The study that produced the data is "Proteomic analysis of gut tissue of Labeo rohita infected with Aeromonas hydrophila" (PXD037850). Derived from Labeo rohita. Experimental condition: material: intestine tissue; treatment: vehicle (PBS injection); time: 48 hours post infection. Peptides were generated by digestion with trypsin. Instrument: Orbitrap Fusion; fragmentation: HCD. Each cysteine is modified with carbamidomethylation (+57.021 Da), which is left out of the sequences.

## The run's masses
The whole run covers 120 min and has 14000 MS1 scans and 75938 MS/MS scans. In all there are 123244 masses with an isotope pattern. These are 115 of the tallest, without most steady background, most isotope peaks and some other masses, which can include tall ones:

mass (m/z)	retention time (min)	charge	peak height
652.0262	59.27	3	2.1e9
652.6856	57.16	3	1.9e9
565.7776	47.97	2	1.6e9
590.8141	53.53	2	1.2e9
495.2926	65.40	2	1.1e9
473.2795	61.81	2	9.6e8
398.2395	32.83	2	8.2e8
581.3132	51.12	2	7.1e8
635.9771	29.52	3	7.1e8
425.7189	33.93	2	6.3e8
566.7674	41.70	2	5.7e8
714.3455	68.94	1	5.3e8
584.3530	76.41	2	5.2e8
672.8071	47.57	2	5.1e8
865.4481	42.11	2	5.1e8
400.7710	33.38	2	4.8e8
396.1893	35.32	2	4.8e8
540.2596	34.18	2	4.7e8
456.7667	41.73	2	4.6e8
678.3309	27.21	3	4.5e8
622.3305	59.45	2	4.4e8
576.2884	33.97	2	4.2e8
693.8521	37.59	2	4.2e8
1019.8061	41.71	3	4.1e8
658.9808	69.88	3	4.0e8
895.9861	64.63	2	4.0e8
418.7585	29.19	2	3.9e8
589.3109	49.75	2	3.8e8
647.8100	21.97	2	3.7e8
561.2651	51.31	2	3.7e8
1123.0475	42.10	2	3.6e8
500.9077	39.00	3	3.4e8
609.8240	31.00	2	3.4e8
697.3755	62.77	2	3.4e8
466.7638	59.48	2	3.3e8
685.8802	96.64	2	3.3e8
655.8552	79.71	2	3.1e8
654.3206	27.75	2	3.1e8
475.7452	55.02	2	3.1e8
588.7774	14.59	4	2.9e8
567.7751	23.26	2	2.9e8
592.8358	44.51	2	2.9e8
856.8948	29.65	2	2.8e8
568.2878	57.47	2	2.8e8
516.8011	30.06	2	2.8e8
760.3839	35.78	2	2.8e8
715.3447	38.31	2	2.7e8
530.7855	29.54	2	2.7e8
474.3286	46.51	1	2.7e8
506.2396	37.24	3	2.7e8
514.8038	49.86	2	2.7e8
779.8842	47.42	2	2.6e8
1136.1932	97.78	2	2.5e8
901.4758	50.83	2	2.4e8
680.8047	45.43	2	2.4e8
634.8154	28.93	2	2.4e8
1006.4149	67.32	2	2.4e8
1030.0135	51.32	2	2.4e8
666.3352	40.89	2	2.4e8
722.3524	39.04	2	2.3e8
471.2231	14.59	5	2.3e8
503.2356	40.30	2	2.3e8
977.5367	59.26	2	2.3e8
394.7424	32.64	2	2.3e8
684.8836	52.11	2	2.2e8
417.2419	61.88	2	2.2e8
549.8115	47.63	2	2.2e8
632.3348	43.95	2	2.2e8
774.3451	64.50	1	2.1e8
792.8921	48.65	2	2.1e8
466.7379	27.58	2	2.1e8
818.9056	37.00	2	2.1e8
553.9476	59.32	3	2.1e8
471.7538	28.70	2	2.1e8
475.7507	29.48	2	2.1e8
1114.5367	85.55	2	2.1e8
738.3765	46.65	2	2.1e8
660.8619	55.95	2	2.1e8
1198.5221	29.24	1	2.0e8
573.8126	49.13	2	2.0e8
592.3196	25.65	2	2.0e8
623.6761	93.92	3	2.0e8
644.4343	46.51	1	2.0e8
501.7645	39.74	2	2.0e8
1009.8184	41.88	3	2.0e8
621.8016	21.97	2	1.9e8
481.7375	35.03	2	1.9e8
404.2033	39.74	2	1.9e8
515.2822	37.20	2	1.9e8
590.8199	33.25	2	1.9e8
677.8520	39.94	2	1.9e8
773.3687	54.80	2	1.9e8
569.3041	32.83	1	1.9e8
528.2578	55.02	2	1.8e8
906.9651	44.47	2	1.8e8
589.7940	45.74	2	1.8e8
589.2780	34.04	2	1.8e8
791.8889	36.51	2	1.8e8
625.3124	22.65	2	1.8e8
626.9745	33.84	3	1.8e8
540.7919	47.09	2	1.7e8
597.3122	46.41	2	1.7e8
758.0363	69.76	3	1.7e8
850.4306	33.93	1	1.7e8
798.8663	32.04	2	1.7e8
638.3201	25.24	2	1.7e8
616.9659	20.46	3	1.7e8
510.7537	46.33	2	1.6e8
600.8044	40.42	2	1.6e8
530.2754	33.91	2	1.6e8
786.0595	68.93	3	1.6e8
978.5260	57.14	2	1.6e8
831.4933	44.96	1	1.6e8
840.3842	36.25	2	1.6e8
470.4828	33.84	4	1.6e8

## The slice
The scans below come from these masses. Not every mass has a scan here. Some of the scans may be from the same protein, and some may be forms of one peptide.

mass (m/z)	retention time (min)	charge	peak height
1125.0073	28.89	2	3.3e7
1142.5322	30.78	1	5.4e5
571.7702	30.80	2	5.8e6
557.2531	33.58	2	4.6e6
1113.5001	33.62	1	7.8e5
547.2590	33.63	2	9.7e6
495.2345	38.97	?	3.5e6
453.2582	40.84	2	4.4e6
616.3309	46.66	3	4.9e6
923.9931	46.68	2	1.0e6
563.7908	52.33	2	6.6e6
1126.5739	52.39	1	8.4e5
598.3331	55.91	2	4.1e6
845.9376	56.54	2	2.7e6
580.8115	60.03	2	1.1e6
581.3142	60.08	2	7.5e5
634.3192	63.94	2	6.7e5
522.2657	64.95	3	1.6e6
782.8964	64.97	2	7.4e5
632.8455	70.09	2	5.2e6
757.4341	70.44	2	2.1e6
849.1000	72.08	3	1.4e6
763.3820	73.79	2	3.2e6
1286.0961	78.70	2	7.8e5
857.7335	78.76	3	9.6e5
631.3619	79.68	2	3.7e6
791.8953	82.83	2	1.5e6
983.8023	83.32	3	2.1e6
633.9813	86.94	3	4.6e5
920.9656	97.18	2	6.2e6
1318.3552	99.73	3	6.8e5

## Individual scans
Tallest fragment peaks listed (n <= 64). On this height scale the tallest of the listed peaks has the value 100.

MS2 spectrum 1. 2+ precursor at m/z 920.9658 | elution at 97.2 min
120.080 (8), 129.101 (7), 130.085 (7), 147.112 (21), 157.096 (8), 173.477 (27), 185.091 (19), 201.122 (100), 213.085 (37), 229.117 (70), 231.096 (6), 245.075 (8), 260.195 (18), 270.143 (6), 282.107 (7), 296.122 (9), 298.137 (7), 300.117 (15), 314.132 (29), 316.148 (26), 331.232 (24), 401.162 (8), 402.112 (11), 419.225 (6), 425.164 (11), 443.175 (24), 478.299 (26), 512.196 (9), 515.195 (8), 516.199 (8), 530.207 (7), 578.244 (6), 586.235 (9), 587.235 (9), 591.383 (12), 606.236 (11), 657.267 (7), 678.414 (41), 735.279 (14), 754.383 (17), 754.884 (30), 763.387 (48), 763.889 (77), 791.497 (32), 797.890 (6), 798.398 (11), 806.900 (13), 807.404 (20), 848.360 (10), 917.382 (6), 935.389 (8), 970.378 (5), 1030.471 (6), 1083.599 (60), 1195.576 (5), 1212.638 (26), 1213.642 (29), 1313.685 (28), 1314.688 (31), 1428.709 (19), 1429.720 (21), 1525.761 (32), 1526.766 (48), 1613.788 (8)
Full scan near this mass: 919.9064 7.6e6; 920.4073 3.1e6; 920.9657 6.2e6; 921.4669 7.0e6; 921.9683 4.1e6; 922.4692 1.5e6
Ranked matches:
1) DLSPDTEYEISLFALK (secure, 99%)
Peaks accounted for: immonium F (120.080) | y1-H2O (129.101) | y1-NH3 (130.085) | y1 (147.112) | internal SP-CO (157.096) | internal SP (185.091) | a2 (201.122) | internal PD (213.085) | b2 (229.117) | internal TE (231.096) | y2 (260.195) | internal SPD-H2O (282.107) | internal PDT-H2O (296.122) | b3-H2O (298.137) | internal SPD (300.117) | internal PDT (314.132) | b3 (316.148) | y3 (331.232) | internal SPDT (401.162) | internal SLFA (419.225) | internal PDTE (443.175) | y4 (478.299) | y5 (591.383) | internal PDTEY (606.236) | y6 (678.414) | internal PDTEYE (735.279) | y13-H2O 2+ (754.383) | y13-H2O 2+ 13C (754.884) | y13 2+ (763.387) | y13 2+ 13C (763.889) | y7 (791.497) | y14 2+ (806.900) | y14 2+ 13C (807.404) | y9 (1083.599) | y10 (1212.638) | y10 13C (1213.642) | y11 (1313.685) | y11 13C (1314.688) | y12 (1428.709) | y12 13C (1429.720) | y13 (1525.761) | y13 13C (1526.766)

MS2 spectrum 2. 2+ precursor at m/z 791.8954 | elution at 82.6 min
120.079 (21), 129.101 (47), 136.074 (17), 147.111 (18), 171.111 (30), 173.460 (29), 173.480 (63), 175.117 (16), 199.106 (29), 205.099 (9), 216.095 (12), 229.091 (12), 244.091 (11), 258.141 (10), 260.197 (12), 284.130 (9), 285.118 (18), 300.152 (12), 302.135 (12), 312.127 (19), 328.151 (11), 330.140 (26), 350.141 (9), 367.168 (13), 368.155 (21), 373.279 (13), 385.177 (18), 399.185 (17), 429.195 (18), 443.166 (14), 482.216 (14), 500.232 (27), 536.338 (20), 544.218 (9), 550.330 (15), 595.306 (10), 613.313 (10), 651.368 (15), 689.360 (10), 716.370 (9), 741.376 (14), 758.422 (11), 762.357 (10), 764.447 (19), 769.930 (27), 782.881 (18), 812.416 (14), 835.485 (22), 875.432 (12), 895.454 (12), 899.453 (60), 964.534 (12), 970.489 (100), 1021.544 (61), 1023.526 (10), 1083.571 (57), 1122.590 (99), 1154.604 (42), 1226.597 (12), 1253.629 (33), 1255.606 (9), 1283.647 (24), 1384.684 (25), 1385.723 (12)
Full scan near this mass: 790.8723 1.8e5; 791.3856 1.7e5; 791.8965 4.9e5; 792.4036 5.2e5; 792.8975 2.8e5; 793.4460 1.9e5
Ranked matches:
1) GGNTMTGEALDYLLK (secure, 99%)
Peaks accounted for: y1-H2O (129.101) | immonium Y (136.074) | y1 (147.111) | b3 (229.091) | y2 (260.197) | b4-H2O (312.127) | b4 (330.140) | y3 (373.279) | b5-H2O (443.166) | y4 (536.338) | b6-H2O (544.218) | y5 (651.368) | y6 (764.447) | p-H2O 2+ (782.881) | y7 (835.485) | y8 (964.534) | y9 (1021.544) | y10 (1122.590) | y11 (1253.629)
Probable second peptide in the scan: TPTEALASFDYIVR/2 at m/z 791.91, with y1 (175.117) | b2 (199.106) | b3 (300.152) | b4 (429.195) | b5 (500.232) | y4 (550.330) | b6 (613.313) | y7 (899.453) | y8 (970.489) | y9 (1083.571) | y10 (1154.604) | y11 (1283.647)

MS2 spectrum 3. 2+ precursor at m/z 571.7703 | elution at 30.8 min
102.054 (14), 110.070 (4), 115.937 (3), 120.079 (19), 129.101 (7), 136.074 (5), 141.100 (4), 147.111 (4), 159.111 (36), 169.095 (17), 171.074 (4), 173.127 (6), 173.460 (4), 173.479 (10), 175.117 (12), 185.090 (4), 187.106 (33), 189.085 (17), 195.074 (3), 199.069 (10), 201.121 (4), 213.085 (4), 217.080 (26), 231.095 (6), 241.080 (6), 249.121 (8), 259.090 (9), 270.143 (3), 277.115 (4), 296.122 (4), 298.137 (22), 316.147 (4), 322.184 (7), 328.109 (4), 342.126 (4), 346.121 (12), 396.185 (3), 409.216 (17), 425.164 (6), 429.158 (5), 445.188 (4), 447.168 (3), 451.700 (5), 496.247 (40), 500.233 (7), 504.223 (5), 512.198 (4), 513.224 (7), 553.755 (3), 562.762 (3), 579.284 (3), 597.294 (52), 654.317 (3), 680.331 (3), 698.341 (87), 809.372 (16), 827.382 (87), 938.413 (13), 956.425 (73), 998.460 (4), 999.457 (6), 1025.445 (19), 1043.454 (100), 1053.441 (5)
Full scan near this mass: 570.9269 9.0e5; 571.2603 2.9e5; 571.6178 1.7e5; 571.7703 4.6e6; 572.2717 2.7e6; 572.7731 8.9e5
Ranked matches:
1) VSEETTSSFR (secure, 99%)
Peaks accounted for: immonium E (102.054) | immonium F (120.079) | a2 (159.111) | b2-H2O (169.095) | internal TS-H2O (171.074) | y1 (175.117) | b2 (187.106) | internal TS (189.085) | internal SE-H2O (199.069) | internal ET-H2O (213.085) | internal SE (217.080) | internal ET (231.095) | internal EE-H2O (241.080) | internal EE (259.090) | b3-H2O (298.137) | b3 (316.147) | y2 (322.184) | internal SEE-H2O (328.109) | internal SEE (346.121) | y3 (409.216) | b4 (445.188) | internal SEET (447.168) | y4 (496.247) | y9-H2O 2+ (513.224) | p-H2O 2+ (562.762) | y5-H2O (579.284) | y5 (597.294) | y6-H2O (680.331) | y6 (698.341) | y7-H2O (809.372) | y7 (827.382) | y8-H2O (938.413) | y8 (956.425) | y9-H2O (1025.445) | y9 (1043.454)

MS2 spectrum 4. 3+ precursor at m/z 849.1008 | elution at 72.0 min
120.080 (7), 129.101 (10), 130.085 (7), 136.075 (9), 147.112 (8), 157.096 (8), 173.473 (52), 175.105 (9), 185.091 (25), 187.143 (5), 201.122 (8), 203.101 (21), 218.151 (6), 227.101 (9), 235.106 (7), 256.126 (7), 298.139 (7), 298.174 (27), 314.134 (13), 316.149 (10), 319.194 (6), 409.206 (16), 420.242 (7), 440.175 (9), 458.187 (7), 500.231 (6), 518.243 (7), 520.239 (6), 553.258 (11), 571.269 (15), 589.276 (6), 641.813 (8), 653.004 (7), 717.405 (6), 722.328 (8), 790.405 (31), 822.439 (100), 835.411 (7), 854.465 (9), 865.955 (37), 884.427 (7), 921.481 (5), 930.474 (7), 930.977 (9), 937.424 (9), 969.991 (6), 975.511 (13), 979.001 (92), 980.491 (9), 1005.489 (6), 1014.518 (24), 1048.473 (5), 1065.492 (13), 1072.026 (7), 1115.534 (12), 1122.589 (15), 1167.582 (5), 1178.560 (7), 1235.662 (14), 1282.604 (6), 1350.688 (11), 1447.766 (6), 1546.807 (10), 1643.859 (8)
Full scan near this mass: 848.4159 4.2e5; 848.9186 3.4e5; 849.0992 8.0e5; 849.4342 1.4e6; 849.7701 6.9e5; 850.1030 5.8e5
Ranked matches:
1) TTLSDAPESPPVDIFGKPCITTAK (secure, 99%)
Peaks accounted for: immonium F (120.080) | y1-H2O (129.101) | y1-NH3 (130.085) | y1 (147.112) | a2 (175.105) | b2-H2O (185.091) | y2-NH3 (201.122) | b2 (203.101) | y2 (218.151) | internal PE (227.101) | internal APE (298.139) | b3-H2O (298.174) | internal PES (314.134) | internal LSD (316.149) | y3 (319.194) | internal PPVD (409.206) | y4 (420.242) | b5-H2O (500.231) | b5 (518.243) | b6-H2O (571.269) | b6 (589.276) | y7 (790.405) | y15 2+ (822.439) | y16 2+ (865.955) | y17-H2O 2+ (921.481) | y17 2+ (930.474) | y17 2+ 13C (930.977) | y18-H2O 2+ (969.991) | y9 (975.511) | y18 2+ (979.001) | y19 2+ (1014.518) | y20 2+ (1072.026) | y21 2+ (1115.534) | y10 (1122.589) | y11 (1235.662) | y12 (1350.688) | y14 (1546.807) | y15 (1643.859)

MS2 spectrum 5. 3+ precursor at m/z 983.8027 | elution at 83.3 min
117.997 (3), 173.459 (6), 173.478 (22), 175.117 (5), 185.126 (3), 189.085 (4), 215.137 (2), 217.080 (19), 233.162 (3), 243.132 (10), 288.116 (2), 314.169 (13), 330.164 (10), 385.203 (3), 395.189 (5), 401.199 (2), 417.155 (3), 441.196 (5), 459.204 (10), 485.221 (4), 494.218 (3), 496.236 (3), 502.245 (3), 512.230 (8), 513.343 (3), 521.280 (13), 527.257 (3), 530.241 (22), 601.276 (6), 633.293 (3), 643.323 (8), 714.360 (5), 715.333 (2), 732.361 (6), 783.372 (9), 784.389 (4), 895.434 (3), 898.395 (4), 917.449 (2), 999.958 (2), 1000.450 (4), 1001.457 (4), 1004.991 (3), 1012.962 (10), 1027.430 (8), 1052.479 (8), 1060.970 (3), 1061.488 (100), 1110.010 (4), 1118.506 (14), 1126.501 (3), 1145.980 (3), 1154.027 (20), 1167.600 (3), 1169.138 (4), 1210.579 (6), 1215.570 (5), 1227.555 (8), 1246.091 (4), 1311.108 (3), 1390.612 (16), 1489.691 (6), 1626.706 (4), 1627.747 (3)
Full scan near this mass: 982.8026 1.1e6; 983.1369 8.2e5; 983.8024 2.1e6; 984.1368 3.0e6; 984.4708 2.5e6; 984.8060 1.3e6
Ranked matches:
1) SELEAIANPPAETHVYTVEDFDAFQR (secure, 99%)
Peaks accounted for: y1 (175.117) | internal AI (185.126) | a2 (189.085) | internal EL-CO (215.137) | b2 (217.080) | internal EL (243.132) | internal LEA (314.169) | b3 (330.164) | internal EAIA (385.203) | internal PPAE (395.189) | b4-H2O (441.196) | b4 (459.204) | internal PPAET (496.236) | a5 (502.245) | b5-H2O (512.230) | y4 (521.280) | b5 (530.241) | internal PPAETH (633.293) | b6 (643.323) | b7 (714.360) | y6 (783.372) | y7 (898.395) | y17 2+ (1012.962) | y8 (1027.430) | y18-H2O 2+ (1052.479) | y18 2+ (1061.488) | y19 2+ (1118.506) | y9 (1126.501) | y20 2+ (1154.027) | y21 2+ (1210.579) | y10 (1227.555) | y22 2+ (1246.091) | y11 (1390.612) | y12 (1489.691)

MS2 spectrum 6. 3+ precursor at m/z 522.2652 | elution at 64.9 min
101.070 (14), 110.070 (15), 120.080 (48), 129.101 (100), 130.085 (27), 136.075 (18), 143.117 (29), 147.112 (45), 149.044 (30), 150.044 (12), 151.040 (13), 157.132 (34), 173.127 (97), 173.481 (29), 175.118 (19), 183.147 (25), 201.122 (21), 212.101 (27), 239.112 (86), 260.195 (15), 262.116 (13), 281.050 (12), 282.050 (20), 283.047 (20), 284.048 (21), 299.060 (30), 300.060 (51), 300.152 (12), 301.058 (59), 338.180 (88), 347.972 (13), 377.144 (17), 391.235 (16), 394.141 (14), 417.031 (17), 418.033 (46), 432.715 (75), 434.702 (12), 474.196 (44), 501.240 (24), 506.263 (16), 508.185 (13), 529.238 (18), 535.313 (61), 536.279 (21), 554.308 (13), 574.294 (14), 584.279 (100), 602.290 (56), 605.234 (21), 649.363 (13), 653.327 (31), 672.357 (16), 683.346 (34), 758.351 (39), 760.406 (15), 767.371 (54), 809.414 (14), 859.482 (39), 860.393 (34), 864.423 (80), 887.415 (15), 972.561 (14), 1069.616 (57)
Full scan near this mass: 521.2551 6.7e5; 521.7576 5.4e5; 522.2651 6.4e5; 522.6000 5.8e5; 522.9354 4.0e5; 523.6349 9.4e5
Ranked matches:
1) THVYTVPNFDMIK (secure, 99%)
Peaks accounted for: immonium H (110.070) | immonium F (120.080) | y1-H2O (129.101) | y1-NH3 (130.085) | immonium Y (136.075) | y1 (147.112) | b2 (239.112) | y2 (260.195) | b3 (338.180) | internal NFD (377.144) | y3 (391.235) | internal FDM (394.141) | y7 2+ (432.715) | internal PNFD (474.196) | b4 (501.240) | y4 (506.263) | internal NFDM (508.185) | a5 (574.294) | b5-H2O (584.279) | b5 (602.290) | internal PNFDM (605.234) | y5 (653.327) | b6-H2O (683.346) | y6 (767.371) | y7 (864.423)

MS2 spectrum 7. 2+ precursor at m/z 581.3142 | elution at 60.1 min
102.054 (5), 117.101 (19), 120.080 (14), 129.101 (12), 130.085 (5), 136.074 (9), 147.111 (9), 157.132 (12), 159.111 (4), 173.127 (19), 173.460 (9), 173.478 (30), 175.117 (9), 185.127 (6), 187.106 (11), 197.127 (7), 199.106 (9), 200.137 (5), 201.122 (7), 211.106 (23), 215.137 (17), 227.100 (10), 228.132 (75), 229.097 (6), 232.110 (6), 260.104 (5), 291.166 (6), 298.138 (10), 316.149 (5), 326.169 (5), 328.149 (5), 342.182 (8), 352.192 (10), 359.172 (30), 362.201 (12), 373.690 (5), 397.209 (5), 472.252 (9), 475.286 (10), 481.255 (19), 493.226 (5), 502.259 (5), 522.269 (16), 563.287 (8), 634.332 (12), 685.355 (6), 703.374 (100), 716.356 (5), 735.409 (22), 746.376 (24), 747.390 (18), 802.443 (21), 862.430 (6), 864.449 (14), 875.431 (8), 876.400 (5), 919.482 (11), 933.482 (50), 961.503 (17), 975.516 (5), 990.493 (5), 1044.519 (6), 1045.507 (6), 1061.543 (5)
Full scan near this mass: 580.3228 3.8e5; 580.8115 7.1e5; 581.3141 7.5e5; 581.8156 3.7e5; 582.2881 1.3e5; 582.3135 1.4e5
Ranked matches:
1) VQMVPMLAGSK isolated at M+1 (secure, 99%)
Peaks accounted for: y1-H2O (129.101) | y1-NH3 (130.085) | y1 (147.111) | internal LA-CO (157.132) | internal LA (185.127) | internal VP (197.127) | a2 (200.137) | b2-NH3 (211.106) | b2 (228.132) | internal PM (229.097) | internal QM-CO (232.110) | internal QM (260.104) | y3 (291.166) | internal PML (342.182) | y7 2+ (352.192) | b3 (359.172) | y4 (362.201) | y5 (475.286) | y10-H2O 2+ (522.269) | y7 (703.374) | y8 (802.443) | y9 (933.482) | y10-NH3 (1044.519) | y10 (1061.543)

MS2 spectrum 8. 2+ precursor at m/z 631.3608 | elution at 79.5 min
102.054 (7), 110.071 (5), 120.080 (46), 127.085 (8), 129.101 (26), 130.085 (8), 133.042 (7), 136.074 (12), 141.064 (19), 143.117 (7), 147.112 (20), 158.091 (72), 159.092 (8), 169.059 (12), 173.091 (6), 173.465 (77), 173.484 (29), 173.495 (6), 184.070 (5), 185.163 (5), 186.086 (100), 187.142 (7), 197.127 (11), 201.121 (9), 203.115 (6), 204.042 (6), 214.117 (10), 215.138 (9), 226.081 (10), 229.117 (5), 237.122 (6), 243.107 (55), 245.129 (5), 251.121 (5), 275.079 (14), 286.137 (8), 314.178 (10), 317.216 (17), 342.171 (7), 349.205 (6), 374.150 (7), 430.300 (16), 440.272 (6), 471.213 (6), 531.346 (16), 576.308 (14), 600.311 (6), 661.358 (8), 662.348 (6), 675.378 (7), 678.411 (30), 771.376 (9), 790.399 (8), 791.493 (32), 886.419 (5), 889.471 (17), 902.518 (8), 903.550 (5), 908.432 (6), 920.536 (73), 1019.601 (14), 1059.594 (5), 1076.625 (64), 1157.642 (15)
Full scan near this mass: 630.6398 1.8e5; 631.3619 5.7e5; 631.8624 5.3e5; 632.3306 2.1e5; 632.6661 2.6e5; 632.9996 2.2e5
Ranked matches:
1) NAGVEIFTLGIK (secure, 99%)
Peaks accounted for: immonium E (102.054) | immonium F (120.080) | y1-H2O (129.101) | y1-NH3 (130.085) | y1 (147.112) | a2 (158.091) | b2-NH3 (169.059) | b2 (186.086) | internal TL-CO (187.142) | internal TL-H2O (197.127) | internal VE-CO (201.121) | internal TL (215.138) | b3-NH3 (226.081) | internal VE (229.117) | b3 (243.107) | internal GVE (286.137) | a4 (314.178) | y3 (317.216) | b4 (342.171) | y4 (430.300) | b5 (471.213) | y5 (531.346) | y6 (678.411) | y7 (791.493) | y8-H2O (902.518) | y8 (920.536) | y9 (1019.601) | y10-NH3 (1059.594) | y10 (1076.625)

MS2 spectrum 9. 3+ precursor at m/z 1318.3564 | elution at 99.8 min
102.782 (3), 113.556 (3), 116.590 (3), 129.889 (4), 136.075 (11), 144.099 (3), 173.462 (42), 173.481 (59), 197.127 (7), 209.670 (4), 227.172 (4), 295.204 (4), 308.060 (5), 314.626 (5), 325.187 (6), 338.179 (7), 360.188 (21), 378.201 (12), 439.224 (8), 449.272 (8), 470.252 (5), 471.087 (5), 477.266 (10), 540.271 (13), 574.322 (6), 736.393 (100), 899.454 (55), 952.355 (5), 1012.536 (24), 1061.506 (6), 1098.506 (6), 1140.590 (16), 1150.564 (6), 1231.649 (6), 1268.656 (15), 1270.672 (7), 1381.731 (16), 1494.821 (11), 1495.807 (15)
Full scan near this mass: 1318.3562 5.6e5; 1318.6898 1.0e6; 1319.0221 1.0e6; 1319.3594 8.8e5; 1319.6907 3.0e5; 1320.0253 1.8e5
Ranked matches:
1) LTYVPVQGDSGLLETATDGPETTIILQQLYPVTTYR (probable, 90%)
Peaks accounted for: immonium Y (136.075) | b2-H2O (197.127) | internal LL (227.172) | internal PVQ (325.187) | y2 (338.179) | b3-H2O (360.188) | b3 (378.201) | y3 (439.224) | a4 (449.272) | b4 (477.266) | y4 (540.271) | b5 (574.322) | y6 (736.393) | y7 (899.454) | y8 (1012.536) | y9 (1140.590) | y10 (1268.656) | y11 (1381.731) | y12 (1494.821)

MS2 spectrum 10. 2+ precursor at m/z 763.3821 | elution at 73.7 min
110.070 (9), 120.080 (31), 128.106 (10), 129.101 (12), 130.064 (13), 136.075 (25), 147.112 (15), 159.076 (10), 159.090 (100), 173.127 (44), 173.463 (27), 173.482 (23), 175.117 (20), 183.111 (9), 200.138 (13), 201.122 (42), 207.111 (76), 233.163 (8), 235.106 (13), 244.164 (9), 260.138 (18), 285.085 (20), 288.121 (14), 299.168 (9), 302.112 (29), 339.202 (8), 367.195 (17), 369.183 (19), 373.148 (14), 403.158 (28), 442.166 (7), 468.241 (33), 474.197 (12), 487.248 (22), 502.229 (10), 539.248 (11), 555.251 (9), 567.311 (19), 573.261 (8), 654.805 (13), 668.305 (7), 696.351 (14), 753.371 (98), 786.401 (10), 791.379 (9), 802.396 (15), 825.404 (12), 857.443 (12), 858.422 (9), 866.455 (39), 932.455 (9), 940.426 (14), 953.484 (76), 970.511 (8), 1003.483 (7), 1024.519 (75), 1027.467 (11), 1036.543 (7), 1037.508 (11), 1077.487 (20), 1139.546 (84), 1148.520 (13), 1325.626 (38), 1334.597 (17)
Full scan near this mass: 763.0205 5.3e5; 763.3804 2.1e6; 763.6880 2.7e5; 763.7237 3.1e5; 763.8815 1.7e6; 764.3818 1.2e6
Ranked matches:
1) VTWDASIGEVTGYK (secure, 99%)
Peaks accounted for: y1-H2O (129.101) | immonium Y (136.075) | y1 (147.112) | internal AS (159.076) | immonium W (159.090) | a2 (173.127) | b2-H2O (183.111) | b2 (201.122) | internal WD (302.112) | y3 (367.195) | internal WDA (373.148) | internal TWD (403.158) | y4 (468.241) | internal TWDA (474.197) | b4 (502.229) | b5-H2O (555.251) | y5 (567.311) | b5 (573.261) | y12-NH3 2+ (654.805) | y6 (696.351) | y7 (753.371) | y8 (866.455) | y9 (953.484) | y10 (1024.519) | y11 (1139.546) | y12 (1325.626)

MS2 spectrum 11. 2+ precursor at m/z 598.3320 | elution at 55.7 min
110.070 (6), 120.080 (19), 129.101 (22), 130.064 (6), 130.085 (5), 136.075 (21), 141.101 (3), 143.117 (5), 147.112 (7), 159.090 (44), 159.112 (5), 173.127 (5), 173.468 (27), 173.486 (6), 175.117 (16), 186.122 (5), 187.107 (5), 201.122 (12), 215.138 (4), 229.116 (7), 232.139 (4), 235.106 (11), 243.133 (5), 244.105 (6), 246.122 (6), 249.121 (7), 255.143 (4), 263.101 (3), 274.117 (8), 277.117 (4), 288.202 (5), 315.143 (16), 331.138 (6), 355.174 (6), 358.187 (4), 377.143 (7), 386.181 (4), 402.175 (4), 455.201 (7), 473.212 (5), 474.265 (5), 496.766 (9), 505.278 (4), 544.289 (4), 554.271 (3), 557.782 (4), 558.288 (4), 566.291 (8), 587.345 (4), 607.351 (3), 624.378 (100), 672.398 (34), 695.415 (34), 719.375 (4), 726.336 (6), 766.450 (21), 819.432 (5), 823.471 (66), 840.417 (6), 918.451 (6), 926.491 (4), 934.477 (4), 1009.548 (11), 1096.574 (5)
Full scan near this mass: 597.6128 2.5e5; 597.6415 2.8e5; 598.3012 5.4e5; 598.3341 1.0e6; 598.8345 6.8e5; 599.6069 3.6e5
Ranked matches:
1) VSWGAAPGPVVR (secure, 99%)
Peaks accounted for: immonium W (159.090) | a2 (159.112) | y1 (175.117) | b2 (187.107) | internal WG (244.105) | internal SW-CO (246.122) | internal SW (274.117) | internal WGA (315.143) | internal SWG (331.138) | b3-H2O (355.174) | internal WGAA (386.181) | internal SWGA (402.175) | y10-NH3 2+ (496.766) | y10 2+ (505.278) | b6-H2O (554.271) | y6-NH3 (607.351) | y6 (624.378) | y7 (695.415) | y8 (766.450) | y9 (823.471) | y10 (1009.548) | y11 (1096.574)

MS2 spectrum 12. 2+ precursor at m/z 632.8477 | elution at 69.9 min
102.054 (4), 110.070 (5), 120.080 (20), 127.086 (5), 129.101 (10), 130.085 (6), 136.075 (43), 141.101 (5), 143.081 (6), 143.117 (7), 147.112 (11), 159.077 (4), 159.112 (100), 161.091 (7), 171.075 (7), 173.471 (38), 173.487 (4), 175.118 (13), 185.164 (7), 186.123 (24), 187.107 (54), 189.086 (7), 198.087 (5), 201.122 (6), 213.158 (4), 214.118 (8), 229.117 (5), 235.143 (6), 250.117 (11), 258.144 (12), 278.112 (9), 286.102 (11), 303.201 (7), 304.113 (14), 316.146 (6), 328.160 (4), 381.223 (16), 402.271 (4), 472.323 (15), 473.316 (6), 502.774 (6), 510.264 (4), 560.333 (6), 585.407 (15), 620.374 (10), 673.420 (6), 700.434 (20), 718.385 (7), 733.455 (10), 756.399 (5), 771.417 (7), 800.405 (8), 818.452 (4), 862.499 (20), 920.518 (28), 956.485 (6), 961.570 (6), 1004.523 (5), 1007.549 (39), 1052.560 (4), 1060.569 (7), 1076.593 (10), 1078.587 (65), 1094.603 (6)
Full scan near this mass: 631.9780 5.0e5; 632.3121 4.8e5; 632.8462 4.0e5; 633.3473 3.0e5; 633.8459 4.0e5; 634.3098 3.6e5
Ranked matches:
1) STDVEIFAVGVK (probable, 90%)
Peaks accounted for: immonium E (102.054) | immonium F (120.080) | y1-H2O (129.101) | y1-NH3 (130.085) | y1 (147.112) | a2 (161.091) | b2-H2O (171.075) | b2 (189.086) | b3-H2O (286.102) | y3 (303.201) | b3 (304.113) | y4 (402.271) | y6 (620.374) | y7 (733.455) | y8 (862.499) | y9 (961.570) | y10 (1076.593)
Probable second peptide in the scan: NVNYVNAYAEFVEPHK/3 at m/z 631.98, with b2 (214.118) | b3 (328.160) | y3 (381.223) | y4 (510.264) | y6 (756.399) | y8 (956.485)

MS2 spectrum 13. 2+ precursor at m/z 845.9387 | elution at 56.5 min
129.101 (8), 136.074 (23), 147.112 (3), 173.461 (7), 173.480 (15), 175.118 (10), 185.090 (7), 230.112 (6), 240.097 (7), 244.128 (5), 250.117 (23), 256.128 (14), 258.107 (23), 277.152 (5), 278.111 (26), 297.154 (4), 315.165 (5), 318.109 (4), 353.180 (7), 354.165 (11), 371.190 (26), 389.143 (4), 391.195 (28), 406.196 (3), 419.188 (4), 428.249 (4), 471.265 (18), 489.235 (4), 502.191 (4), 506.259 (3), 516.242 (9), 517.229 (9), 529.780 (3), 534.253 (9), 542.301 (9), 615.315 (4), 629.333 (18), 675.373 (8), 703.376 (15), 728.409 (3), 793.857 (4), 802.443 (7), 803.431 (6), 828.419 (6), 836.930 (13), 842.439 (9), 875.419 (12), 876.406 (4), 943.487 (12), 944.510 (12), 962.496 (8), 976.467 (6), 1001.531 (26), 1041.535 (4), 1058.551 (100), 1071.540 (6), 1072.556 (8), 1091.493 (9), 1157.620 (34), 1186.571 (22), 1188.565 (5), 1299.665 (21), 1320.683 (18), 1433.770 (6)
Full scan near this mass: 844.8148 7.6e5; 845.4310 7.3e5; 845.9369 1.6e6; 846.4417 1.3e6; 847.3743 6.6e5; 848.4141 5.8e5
Ranked matches:
1) QELYVGPTQTSVNVR (secure, 99%)
Peaks accounted for: immonium Y (136.074) | y1 (175.118) | a2 (230.112) | b2-H2O (240.097) | internal GPT (256.128) | b2 (258.107) | internal LY (277.152) | b3-H2O (353.180) | b3-NH3 (354.165) | b3 (371.190) | internal ELY (406.196) | a4 (506.259) | b4-H2O (516.242) | b4-NH3 (517.229) | y10 2+ (529.780) | b4 (534.253) | b5-H2O (615.315) | y6 (675.373) | y7 (803.431) | p-H2O 2+ (836.930) | y9 (1001.531) | y10-NH3 (1041.535) | y10 (1058.551) | y11 (1157.620) | b11-H2O (1186.571) | y12 (1320.683) | y13 (1433.770)
Probable second peptide in the scan: NYILDQTNVSAPAQR/2 at m/z 845.44, with b2 (278.111) | b3 (391.195) | y4 (471.265) | y5 (542.301) | y6 (629.333) | y8 (842.439) | y9 (943.487) | y10 (1071.540) | y12 (1299.665)

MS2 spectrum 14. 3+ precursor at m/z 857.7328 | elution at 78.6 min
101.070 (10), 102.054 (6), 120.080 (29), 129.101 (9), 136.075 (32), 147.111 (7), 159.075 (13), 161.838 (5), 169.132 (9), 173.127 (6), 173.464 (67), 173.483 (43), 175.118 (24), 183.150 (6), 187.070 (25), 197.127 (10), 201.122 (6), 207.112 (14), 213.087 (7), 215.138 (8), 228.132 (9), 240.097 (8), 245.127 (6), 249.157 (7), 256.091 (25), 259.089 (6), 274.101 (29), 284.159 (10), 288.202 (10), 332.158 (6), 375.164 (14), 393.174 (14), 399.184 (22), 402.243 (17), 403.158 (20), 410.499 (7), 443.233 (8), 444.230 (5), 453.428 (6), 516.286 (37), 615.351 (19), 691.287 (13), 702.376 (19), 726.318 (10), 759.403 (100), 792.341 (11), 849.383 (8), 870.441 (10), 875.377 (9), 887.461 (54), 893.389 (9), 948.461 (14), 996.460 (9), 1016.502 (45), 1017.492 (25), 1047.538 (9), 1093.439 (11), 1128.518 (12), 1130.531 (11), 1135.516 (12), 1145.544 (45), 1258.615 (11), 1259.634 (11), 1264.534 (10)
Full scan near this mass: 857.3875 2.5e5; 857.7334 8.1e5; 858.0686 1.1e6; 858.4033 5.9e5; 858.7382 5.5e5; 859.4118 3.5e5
Ranked matches:
1) GESFPVSDYETTLEEQGSVNNLR (secure, 99%)
Peaks accounted for: immonium Q (101.070) | immonium E (102.054) | immonium F (120.080) | immonium Y (136.075) | a2 (159.075) | internal PV-CO (169.132) | y1 (175.118) | b2 (187.070) | internal PV (197.127) | internal TL (215.138) | internal NL (228.132) | internal FP (245.127) | b3-H2O (256.091) | internal EE (259.089) | b3 (274.101) | internal PVS (284.159) | y2 (288.202) | internal SFP (332.158) | internal PVSD (399.184) | y3 (402.243) | b4-H2O (403.158) | y8 2+ (444.230) | y4 (516.286) | y5 (615.351) | internal PVSDYE (691.287) | y6 (702.376) | y7 (759.403) | y8-NH3 (870.441) | y8 (887.461) | y9 (1016.502) | b10-H2O (1093.439) | y10-NH3 (1128.518) | y10 (1145.544) | y11 (1258.615)

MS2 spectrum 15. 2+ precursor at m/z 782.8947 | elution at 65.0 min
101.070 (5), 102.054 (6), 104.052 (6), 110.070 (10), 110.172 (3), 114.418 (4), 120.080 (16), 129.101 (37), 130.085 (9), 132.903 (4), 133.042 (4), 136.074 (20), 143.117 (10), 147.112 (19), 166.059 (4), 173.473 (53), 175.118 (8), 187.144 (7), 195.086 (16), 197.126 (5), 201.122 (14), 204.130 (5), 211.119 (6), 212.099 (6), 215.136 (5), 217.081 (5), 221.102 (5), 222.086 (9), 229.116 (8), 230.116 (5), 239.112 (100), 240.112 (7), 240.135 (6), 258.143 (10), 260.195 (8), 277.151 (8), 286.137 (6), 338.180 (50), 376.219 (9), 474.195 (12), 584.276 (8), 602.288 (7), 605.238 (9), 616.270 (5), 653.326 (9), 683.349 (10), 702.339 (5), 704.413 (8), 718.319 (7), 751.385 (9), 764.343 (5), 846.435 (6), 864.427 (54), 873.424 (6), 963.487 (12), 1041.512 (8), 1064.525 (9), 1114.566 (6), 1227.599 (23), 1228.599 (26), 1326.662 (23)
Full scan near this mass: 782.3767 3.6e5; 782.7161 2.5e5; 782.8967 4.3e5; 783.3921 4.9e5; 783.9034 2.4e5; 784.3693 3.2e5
Same neutral mass as scan 6, at another charge and at about the same time. Shared peaks include scan 6's b2, b3, b5, y1, y2, y5 and y7.
Ranked matches:
1) THVYTVPNFDMIK (secure, 99%)
Peaks accounted for: immonium M (104.052) | immonium H (110.070) | immonium F (120.080) | y1-H2O (129.101) | y1-NH3 (130.085) | immonium Y (136.074) | y1 (147.112) | internal VP (197.126) | internal TV (201.122) | a2 (211.119) | internal PN (212.099) | b2-H2O (221.102) | b2 (239.112) | y2 (260.195) | b3 (338.180) | internal PNFD (474.195) | b5-H2O (584.276) | b5 (602.288) | internal PNFDM (605.238) | y5 (653.326) | b6-H2O (683.349) | internal PNFDMI (718.319) | y7 (864.427) | y8 (963.487) | b9-H2O (1041.512) | y9 (1064.525) | y10 (1227.599) | y10 13C (1228.599) | y11 (1326.662)

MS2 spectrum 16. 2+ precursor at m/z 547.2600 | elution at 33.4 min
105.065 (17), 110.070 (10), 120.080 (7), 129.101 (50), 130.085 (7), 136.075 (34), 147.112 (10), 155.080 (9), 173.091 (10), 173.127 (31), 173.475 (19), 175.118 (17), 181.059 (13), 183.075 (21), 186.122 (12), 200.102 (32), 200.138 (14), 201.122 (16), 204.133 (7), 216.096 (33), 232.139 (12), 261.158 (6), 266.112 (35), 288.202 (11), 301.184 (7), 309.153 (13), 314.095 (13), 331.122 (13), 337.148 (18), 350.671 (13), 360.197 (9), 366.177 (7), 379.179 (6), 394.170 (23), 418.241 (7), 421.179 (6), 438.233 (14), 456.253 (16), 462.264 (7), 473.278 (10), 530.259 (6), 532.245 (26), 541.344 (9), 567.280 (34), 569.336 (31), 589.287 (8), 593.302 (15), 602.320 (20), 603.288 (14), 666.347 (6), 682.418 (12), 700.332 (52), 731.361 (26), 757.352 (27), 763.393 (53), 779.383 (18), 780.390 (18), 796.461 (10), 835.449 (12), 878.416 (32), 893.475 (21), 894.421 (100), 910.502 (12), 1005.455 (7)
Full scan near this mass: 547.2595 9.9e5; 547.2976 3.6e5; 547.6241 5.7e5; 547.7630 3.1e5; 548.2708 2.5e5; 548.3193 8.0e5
Ranked matches:
1) SQDPVEGYAK (secure, 99%)
Peaks accounted for: y1-H2O (129.101) | y1-NH3 (130.085) | immonium Y (136.075) | y1 (147.112) | y2-H2O (200.138) | y2-NH3 (201.122) | b2 (216.096) | b3-NH3 (314.095) | b3 (331.122) | y4 (438.233) | y5 (567.280) | y6 (666.347) | y7 (763.393) | y8 (878.416)
Probable second peptide in the scan: AQYEEIANR/2 at m/z 547.27, with y1 (175.118) | b2 (200.102) | y3 (360.197) | y4 (473.278) | y5 (602.320) | y6 (731.361) | y7 (894.421)

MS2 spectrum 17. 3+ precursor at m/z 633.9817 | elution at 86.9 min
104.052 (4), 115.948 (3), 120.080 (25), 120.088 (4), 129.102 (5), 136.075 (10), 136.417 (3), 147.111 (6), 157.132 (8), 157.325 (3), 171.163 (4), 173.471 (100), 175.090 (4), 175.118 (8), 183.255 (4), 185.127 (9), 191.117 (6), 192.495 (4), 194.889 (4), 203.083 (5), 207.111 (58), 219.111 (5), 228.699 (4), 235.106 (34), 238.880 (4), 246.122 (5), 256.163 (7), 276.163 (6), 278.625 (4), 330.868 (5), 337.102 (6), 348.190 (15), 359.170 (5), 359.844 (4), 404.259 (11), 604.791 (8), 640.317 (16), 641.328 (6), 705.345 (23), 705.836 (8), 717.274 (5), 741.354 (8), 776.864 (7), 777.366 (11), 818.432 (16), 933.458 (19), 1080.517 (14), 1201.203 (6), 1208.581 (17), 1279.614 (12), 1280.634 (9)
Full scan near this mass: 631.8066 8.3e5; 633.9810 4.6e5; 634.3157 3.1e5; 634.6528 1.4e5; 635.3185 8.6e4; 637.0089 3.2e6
Ranked matches:
1) SFIAAMAGAFDLGEDKTR (secure, 99%)
Peaks accounted for: immonium M (104.052) | immonium F (120.080) | internal IA-CO (157.132) | internal AM-CO (175.090) | y1 (175.118) | internal IA (185.127) | internal AF-CO (191.117) | internal AM (203.083) | a2 (207.111) | internal AF (219.111) | b2 (235.106) | internal IAA (256.163) | y2 (276.163) | b3 (348.190) | y3 (404.259) | y11 2+ (604.791) | y12 2+ (640.317) | y6 (705.345) | y13 2+ (705.836) | y14 2+ (741.354) | y15 2+ (776.864) | y15 2+ 13C (777.366) | y7 (818.432) | y8 (933.458) | y9 (1080.517) | y11 (1208.581) | y12 (1279.614)

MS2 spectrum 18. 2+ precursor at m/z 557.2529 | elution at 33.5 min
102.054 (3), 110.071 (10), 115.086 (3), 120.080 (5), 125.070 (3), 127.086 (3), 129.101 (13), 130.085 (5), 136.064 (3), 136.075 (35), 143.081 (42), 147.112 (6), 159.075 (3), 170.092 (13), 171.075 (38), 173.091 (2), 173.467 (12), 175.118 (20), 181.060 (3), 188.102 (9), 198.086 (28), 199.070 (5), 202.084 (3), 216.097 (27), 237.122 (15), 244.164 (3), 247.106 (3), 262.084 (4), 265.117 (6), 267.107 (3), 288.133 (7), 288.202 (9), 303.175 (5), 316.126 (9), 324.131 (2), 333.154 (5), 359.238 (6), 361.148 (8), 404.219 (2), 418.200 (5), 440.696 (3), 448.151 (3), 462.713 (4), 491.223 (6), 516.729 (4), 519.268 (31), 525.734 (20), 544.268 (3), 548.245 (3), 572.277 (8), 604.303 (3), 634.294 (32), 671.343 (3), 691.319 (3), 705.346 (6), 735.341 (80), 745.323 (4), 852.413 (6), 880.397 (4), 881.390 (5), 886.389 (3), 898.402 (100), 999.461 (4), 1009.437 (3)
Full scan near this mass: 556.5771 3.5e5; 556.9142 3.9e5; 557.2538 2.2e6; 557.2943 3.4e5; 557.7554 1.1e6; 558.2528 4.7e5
Ranked matches:
1) NM[+15.9949]FTEATGAR (probable, 90%)
Peaks accounted for: immonium E (102.054) | immonium F (120.080) | y1 (175.118) | b2-CH4SO (198.086) | b2 (262.084) | y3 (303.175) | y4 (404.219) | y8-NH3 2+ (418.200) | y9-H2O 2+ (491.223) | p-H2O 2+ (548.245) | y6 (604.303) | y7 (705.346) | y8 (852.413) | y9 (999.461)

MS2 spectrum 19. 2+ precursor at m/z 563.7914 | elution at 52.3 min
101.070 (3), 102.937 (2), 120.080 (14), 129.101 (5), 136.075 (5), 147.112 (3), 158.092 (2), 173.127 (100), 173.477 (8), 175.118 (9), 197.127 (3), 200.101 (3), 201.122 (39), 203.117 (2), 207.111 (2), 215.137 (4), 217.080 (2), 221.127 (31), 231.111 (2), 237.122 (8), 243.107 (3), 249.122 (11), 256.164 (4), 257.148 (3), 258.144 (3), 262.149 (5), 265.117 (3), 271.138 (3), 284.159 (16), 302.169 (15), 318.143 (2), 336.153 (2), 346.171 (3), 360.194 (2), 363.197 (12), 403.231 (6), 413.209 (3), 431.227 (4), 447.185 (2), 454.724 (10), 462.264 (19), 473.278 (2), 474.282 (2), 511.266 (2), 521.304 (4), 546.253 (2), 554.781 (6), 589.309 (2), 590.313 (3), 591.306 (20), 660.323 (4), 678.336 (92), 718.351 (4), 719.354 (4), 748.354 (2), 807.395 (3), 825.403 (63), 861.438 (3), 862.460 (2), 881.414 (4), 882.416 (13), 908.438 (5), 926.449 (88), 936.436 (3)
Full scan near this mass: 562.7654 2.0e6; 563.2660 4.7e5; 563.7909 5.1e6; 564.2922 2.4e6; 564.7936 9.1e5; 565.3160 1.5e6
Ranked matches:
1) SLTFSEVTSR (secure, 99%)
Peaks accounted for: immonium F (120.080) | y1-NH3 (158.092) | a2 (173.127) | y1 (175.118) | internal LT-H2O (197.127) | b2 (201.122) | internal LT (215.137) | internal SE (217.080) | internal TF-CO (221.127) | internal TF-H2O (231.111) | internal TF (249.122) | y2 (262.149) | b3-H2O (284.159) | b3 (302.169) | internal TFS-H2O (318.143) | internal TFS (336.153) | y3-NH3 (346.171) | y3 (363.197) | y7 2+ (413.209) | b4-H2O (431.227) | y8-H2O 2+ (454.724) | y4 (462.264) | y9-H2O 2+ (511.266) | p-H2O 2+ (554.781) | y5 (591.306) | y6-H2O (660.323) | y6 (678.336) | y7-H2O (807.395) | y7 (825.403) | y8-H2O (908.438) | y8 (926.449)

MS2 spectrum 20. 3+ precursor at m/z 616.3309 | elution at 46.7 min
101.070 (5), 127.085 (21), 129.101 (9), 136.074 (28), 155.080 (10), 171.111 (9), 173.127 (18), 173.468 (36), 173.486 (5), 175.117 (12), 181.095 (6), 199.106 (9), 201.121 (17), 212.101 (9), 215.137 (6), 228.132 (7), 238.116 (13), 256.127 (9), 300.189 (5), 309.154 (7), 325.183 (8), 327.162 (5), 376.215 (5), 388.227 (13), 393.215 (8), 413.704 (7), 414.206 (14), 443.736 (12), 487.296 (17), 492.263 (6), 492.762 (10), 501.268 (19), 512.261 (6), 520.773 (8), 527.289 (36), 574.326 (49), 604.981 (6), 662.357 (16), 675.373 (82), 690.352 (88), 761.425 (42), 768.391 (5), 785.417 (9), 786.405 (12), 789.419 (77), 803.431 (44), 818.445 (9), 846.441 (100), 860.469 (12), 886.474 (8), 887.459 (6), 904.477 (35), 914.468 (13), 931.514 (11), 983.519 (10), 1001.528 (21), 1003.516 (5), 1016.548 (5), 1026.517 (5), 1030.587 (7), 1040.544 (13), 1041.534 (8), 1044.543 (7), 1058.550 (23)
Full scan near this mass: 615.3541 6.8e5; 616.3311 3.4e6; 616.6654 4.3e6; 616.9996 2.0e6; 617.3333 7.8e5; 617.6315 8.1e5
Compared with scan 13, this peptide measures about 156.11 Da heavier. The peaks in common include that scan's y1, y6, y7, y9 and y10. Shifted by that mass: scan 13's b2 to 414.206 (b3 here), b3 to 527.289 (b4 here), b4 to 690.352 (b5 here).
Ranked matches:
1) RQELYVGPTQTSVNVR (secure, 99%)
Peaks accounted for: immonium Q (101.070) | internal GP-CO (127.085) | immonium Y (136.074) | internal GP (155.080) | internal PT-CO (171.111) | y1 (175.117) | internal PT-H2O (181.095) | internal PT (199.106) | internal GPT-H2O (238.116) | internal GPT (256.127) | internal PTQ-H2O (309.154) | internal PTQ (327.162) | y3 (388.227) | y7-H2O 2+ (393.215) | b3 (414.206) | y8-H2O 2+ (443.736) | y4 (487.296) | y9-H2O 2+ (492.263) | y9 2+ (501.268) | y10-H2O 2+ (520.773) | b4 (527.289) | y5 (574.326) | a5 (662.357) | y6 (675.373) | b5 (690.352) | a6 (761.425) | y7-H2O (785.417) | y7-NH3 (786.405) | b6 (789.419) | y7 (803.431) | a7 (818.445) | b7 (846.441) | y8-H2O (886.474) | y8-NH3 (887.459) | y8 (904.477) | y9-H2O (983.519) | y9 (1001.528) | a9 (1016.548) | y10-H2O (1040.544) | y10-NH3 (1041.534) | b9 (1044.543) | y10 (1058.550)

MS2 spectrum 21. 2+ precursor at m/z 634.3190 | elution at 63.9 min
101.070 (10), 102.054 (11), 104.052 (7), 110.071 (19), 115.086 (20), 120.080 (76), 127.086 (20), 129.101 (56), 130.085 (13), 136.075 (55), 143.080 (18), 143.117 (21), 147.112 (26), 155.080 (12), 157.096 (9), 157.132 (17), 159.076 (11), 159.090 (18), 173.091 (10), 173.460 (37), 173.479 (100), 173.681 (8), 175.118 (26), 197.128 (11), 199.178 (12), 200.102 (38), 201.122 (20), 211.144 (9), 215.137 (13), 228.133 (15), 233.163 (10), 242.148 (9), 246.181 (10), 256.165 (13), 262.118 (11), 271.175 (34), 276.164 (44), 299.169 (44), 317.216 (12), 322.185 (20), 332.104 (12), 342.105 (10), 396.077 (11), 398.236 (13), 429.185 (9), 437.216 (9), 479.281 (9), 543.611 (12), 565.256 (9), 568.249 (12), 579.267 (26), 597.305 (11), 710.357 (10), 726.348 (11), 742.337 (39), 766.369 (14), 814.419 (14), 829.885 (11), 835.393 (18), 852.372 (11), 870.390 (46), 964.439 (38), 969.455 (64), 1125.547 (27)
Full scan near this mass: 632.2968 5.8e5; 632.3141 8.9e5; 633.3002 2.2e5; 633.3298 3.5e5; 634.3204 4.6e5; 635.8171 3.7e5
Ranked matches:
1) [+43.0058]-VGVVQYSTDTR (probable, 90%)
Peaks accounted for: immonium Q (101.070) | a1 (115.086) | immonium Y (136.075) | b1 (143.080) | y1 (175.118) | b2 (200.102) | internal GVV (256.165) | a3 (271.175) | y2 (276.164) | b3 (299.169) | b4 (398.236) | y5 (579.267) | y6 (742.337) | y7-H2O (852.372) | y7 (870.390) | y8 (969.455) | y10 (1125.547)

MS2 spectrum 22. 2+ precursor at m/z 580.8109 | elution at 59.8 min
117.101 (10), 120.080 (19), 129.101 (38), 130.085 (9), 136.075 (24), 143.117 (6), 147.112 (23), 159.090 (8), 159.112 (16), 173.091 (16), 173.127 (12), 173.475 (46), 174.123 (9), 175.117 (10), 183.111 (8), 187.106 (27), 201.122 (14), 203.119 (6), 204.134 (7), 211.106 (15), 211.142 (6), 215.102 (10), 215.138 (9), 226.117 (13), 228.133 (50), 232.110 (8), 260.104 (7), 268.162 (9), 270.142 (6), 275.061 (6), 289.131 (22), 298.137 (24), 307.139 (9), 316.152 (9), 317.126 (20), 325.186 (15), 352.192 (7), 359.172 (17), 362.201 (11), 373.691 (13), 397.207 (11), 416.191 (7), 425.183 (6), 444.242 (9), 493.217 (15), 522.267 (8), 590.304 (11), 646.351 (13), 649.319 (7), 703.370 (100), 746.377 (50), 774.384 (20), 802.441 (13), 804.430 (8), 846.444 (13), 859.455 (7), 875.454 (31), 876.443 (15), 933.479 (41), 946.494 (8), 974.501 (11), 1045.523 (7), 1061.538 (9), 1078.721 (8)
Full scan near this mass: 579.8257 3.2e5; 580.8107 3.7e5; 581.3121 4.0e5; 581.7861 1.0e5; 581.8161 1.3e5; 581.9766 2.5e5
Ranked matches:
1) VQMVPMLAGSK (secure, 99%)
Peaks accounted for: y1-H2O (129.101) | y1-NH3 (130.085) | y1 (147.112) | b2-NH3 (211.106) | b2 (228.133) | y7 2+ (352.192) | b3 (359.172) | y4 (362.201) | y10-H2O 2+ (522.267) | y7 (703.370) | y8 (802.441) | y9 (933.479) | y10 (1061.538)

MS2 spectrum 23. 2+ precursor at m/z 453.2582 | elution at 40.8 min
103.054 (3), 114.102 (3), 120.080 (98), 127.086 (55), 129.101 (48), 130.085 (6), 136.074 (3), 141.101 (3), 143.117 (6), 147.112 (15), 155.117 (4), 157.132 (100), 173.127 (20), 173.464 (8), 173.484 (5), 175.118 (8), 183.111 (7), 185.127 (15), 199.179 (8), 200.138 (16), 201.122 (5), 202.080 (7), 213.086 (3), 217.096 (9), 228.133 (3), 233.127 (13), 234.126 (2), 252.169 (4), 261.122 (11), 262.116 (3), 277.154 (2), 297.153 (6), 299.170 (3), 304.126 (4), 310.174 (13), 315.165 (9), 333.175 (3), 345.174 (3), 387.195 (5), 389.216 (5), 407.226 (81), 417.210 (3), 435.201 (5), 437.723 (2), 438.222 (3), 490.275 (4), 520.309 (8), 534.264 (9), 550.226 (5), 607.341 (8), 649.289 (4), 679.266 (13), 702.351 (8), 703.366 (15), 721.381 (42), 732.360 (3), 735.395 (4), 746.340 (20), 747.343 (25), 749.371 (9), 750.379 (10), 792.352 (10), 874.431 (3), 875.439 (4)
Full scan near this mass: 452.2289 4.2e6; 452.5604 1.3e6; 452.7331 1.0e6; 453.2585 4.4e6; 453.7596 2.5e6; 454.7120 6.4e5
Ranked matches:
1) AINSLPYK (secure, 99%)
Peaks accounted for: y1-H2O (129.101) | y1-NH3 (130.085) | immonium Y (136.074) | y1 (147.112) | a2 (157.132) | b2 (185.127) | internal INS-H2O (297.153) | b3 (299.170) | y2 (310.174) | internal INS (315.165) | y3-H2O (389.216) | y3 (407.226) | y4 (520.309) | y5 (607.341) | y6-H2O (703.366) | y6 (721.381)

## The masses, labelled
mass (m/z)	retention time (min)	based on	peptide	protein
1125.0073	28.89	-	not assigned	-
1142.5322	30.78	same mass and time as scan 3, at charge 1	VSEETTSSFR	Collagen alpha-1(XII) chain (A0A498NK49)
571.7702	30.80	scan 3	VSEETTSSFR	Collagen alpha-1(XII) chain (A0A498NK49)
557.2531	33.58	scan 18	NM[+15.9949]FTEATGAR	Collagen alpha-1(XII) chain (A0A498NK49)
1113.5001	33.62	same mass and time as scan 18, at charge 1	NM[+15.9949]FTEATGAR	Collagen alpha-1(XII) chain (A0A498NK49)
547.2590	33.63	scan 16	SQDPVEGYAK	Collagen alpha-1(XII) chain (A0A498NK49)
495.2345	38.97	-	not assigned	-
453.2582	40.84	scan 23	AINSLPYK	Collagen alpha-1(XII) chain (A0A498NK49)
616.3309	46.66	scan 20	RQELYVGPTQTSVNVR	Collagen alpha-1(XII) chain (A0A498NK49)
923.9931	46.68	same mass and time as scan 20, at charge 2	RQELYVGPTQTSVNVR	Collagen alpha-1(XII) chain (A0A498NK49)
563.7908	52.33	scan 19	SLTFSEVTSR	Collagen alpha-1(XII) chain (A0A498NK49)
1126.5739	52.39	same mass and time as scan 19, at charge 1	SLTFSEVTSR	Collagen alpha-1(XII) chain (A0A498NK49)
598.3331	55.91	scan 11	VSWGAAPGPVVR	Collagen alpha-1(XII) chain (A0A498NK49)
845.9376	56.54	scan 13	QELYVGPTQTSVNVR	Collagen alpha-1(XII) chain (A0A498NK49)
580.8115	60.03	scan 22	VQMVPMLAGSK	Collagen alpha-1(XII) chain (A0A498NK49)
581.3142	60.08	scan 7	VQMVPMLAGSK isolated at M+1	Collagen alpha-1(XII) chain (A0A498NK49)
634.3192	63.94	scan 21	[+43.0058]-VGVVQYSTDTR	Collagen alpha-1(XII) chain (A0A498NK49)
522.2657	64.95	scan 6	THVYTVPNFDMIK	Collagen alpha-1(XII) chain (A0A498NK49)
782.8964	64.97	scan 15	THVYTVPNFDMIK	Collagen alpha-1(XII) chain (A0A498NK49)
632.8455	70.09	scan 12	STDVEIFAVGVK	Collagen alpha-1(XII) chain (A0A498NK49)
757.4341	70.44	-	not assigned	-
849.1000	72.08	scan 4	TTLSDAPESPPVDIFGKPCITTAK	a variant or close relative of Collagen alpha-1(XII) chain (A0A498NK49)
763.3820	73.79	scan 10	VTWDASIGEVTGYK	Collagen alpha-1(XII) chain (A0A498NK49)
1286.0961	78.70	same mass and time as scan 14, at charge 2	GESFPVSDYETTLEEQGSVNNLR	Collagen alpha-1(XII) chain (A0A498NK49)
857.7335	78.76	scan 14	GESFPVSDYETTLEEQGSVNNLR	Collagen alpha-1(XII) chain (A0A498NK49)
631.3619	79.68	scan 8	NAGVEIFTLGIK	a variant or close relative of Collagen alpha-1(XII) chain (A0A498NK49)
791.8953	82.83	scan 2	GGNTMTGEALDYLLK	Collagen alpha-1(XII) chain (A0A498NK49)
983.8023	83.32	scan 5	SELEAIANPPAETHVYTVEDFDAFQR	Collagen alpha-1(XII) chain (A0A498NK49)
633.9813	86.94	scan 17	SFIAAMAGAFDLGEDKTR	Collagen alpha-1(XII) chain (A0A498NK49)
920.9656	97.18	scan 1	DLSPDTEYEISLFALK	Collagen alpha-1(XII) chain (A0A498NK49)
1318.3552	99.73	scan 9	LTYVPVQGDSGLLETATDGPETTIILQQLYPVTTYR	Collagen alpha-1(XII) chain (A0A498NK49)

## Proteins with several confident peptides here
- Scans 1, 2, 3, 4, 5, 6, 7, 8, 9, 10, 11, 12, 13, 14, 15, 16, 17, 18, 19, 20, 21, 22 and 23: 21 peptides of Collagen alpha-1(XII) chain (ROHU_016329, A0A498NK49) or of its close relatives.